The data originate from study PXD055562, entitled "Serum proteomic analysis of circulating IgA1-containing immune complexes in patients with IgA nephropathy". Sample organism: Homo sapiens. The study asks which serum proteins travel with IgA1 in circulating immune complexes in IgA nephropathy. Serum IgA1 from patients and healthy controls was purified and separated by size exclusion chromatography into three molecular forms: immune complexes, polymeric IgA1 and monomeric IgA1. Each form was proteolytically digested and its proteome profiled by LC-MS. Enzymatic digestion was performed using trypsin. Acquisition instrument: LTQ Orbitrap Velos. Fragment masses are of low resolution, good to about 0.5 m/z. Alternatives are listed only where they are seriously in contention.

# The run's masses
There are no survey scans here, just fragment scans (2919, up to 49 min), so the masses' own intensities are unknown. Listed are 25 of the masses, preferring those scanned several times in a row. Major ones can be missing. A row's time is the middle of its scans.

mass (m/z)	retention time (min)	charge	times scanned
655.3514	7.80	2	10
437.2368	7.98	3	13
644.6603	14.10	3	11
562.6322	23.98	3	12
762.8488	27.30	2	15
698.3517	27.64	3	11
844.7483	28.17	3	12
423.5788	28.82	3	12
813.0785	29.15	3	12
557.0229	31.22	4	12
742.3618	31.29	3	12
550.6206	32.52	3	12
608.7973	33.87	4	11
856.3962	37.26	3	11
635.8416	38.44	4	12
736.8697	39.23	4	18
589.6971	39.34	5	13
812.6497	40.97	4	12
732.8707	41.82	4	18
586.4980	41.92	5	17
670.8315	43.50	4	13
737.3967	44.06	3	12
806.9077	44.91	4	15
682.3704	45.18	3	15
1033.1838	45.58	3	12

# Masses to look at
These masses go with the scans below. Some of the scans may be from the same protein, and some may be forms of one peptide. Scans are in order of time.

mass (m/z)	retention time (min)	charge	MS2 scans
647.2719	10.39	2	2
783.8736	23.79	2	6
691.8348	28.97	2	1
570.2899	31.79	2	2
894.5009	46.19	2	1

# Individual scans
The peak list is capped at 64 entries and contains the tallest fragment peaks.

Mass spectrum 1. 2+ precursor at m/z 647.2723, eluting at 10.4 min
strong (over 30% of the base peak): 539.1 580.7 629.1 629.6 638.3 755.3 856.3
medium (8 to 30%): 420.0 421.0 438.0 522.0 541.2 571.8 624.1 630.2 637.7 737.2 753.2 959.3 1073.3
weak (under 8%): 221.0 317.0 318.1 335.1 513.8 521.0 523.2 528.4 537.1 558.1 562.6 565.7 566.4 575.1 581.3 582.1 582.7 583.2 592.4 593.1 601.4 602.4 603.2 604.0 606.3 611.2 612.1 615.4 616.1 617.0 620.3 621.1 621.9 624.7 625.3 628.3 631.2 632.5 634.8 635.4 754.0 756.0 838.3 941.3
Peptide call: SHSTQTLTCNSD (almost certain)
Protein: C4b-binding protein alpha chain (C4BPA, P04003)
Peak identities: y2 (221.0); y3-H2O (317.0); y3 (335.1); y4-H2O (420.0); y4 (438.0); y5-H2O (521.0); y5-NH3 (522.0); y5 (539.1); b5 (541.2); b11-H2O++ (571.8); b11++ (580.7); b6-H2O (624.1); precursor-H2O++ (638.3); b7-H2O (737.2); y7 (753.2); y7 iso1 (754.0); b7 (755.3); b8-H2O (838.3); b8 (856.3); b9-H2O (941.3); b9 (959.3); b10 (1073.3)

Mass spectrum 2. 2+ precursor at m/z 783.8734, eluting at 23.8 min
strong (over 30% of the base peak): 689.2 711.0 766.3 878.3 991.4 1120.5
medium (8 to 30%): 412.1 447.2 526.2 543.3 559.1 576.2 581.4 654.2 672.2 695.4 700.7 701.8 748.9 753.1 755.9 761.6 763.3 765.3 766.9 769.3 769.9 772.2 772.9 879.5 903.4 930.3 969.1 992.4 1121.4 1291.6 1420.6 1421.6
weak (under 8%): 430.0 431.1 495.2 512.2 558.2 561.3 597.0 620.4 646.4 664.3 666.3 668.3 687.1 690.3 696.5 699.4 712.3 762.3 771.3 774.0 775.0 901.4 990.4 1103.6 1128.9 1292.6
Peptide call: unassigned

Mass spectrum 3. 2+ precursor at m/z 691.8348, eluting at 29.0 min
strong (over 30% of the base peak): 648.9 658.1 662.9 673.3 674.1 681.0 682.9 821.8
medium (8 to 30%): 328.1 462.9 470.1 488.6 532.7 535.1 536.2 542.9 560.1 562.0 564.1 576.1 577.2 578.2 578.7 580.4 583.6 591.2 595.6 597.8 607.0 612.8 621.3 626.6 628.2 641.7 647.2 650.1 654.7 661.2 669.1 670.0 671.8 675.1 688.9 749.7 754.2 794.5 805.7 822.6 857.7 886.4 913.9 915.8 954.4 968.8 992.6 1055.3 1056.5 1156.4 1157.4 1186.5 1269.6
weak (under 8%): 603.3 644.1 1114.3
Peptide call: ILTSDVFQDCNK (almost certain)
Protein: von Willebrand factor (VWF, P04275)
Peak identities: b3 (328.1); y10++ (578.7); y5 (607.0); precursor-H2O++ (682.9); y6 (754.2); b8-H2O (886.4); y9 (1055.3); y9 iso1 (1056.5); y10 (1156.4); y11 (1269.6)

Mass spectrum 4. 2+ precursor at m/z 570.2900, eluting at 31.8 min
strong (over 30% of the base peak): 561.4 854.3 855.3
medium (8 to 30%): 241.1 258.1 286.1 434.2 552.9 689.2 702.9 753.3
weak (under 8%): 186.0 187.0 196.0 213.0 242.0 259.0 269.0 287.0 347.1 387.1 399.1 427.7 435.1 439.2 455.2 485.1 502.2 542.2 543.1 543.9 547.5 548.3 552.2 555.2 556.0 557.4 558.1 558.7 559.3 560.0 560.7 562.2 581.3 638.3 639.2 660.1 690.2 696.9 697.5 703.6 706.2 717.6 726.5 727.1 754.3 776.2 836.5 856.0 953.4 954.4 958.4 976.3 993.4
Peptide call: ASNSSMKSSIK (more likely than not)
Protein: HAUS augmin-like complex subunit 3 (HAUS3, Q68CZ6), if the peptide is right
Peak identities: y3 (347.1); y4 (434.2); y4 iso1 (435.1); precursor-H2O++ (561.4); b7-NH3 (689.2); b7-NH3 iso1 (690.2); b8-NH3 (776.2); b10-NH3 (976.3)

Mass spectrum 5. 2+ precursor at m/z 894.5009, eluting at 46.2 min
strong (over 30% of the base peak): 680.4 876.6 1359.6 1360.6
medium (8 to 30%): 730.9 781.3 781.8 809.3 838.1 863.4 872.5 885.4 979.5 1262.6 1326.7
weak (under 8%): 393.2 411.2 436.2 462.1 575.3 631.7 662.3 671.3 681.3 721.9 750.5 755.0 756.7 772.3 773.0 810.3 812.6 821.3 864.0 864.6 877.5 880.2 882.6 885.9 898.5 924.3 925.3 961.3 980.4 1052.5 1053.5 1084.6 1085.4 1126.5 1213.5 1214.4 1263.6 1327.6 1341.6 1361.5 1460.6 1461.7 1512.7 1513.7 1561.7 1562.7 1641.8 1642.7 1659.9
Peptide call: IITTPPLKDFSLWEK (almost certain)
Protein: Apolipoprotein B-100 (APOB, P04114)
Peak identities: b4-H2O (411.2); y3 (462.1); y4 (575.3); y10++ (631.7); y5 (662.3); y11-H2O++ (671.3); y11++ (680.4); y12++ (730.9); y13++ (781.3); y6 (809.3); y6 iso1 (810.3); y14++ (838.1); precursor-H2O++ (885.4); y7 (924.3); y7 iso1 (925.3); b9 (979.5); b9 iso1 (980.4); y8 (1052.5); y8 iso1 (1053.5); b10 (1126.5); b11 (1213.5); b11 iso1 (1214.4); y10 (1262.6); y10 iso1 (1263.6); b12 (1326.7); b12 iso1 (1327.6); y11-H2O (1341.6); y11 (1359.6); y11 iso1 (1360.6); y12 (1460.6); y12 iso1 (1461.7); b13 (1512.7); b13 iso1 (1513.7); y13 (1561.7); y13 iso1 (1562.7); b14 (1641.8); b14 iso1 (1642.7)

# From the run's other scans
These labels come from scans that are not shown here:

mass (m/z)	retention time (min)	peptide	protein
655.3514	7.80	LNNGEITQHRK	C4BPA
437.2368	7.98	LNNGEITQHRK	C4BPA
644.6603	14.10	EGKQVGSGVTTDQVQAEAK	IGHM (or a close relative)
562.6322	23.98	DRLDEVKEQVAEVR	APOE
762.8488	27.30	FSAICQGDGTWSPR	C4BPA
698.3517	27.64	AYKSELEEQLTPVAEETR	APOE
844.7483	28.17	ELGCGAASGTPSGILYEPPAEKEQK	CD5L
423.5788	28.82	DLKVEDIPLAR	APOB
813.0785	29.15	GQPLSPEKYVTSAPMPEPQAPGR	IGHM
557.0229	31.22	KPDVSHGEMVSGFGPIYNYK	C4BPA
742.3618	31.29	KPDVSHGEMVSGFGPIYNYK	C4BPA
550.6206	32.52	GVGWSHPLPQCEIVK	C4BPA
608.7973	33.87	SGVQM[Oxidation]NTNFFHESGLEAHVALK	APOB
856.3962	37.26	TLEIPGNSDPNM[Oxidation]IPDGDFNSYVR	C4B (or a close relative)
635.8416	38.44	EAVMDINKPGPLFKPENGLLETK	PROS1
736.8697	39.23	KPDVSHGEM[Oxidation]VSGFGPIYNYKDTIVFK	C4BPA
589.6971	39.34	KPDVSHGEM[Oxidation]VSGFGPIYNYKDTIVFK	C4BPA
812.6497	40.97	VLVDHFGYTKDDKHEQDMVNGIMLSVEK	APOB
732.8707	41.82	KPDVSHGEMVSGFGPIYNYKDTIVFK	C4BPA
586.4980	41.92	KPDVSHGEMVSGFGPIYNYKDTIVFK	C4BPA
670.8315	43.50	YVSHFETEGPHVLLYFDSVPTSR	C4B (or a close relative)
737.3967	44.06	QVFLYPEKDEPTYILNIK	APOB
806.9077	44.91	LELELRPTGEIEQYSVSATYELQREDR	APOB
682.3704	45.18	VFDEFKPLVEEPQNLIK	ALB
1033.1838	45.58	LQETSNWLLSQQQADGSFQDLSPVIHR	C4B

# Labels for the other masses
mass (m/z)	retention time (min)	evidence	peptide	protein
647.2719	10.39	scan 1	SHSTQTLTCNSD	C4BPA
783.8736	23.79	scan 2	unlabelled	-
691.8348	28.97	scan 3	ILTSDVFQDCNK	VWF
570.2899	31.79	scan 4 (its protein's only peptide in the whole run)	ASNSSMKSSIK (uncertain)	HAUS3, if the peptide is right (rests on one peptide)
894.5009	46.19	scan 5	IITTPPLKDFSLWEK	APOB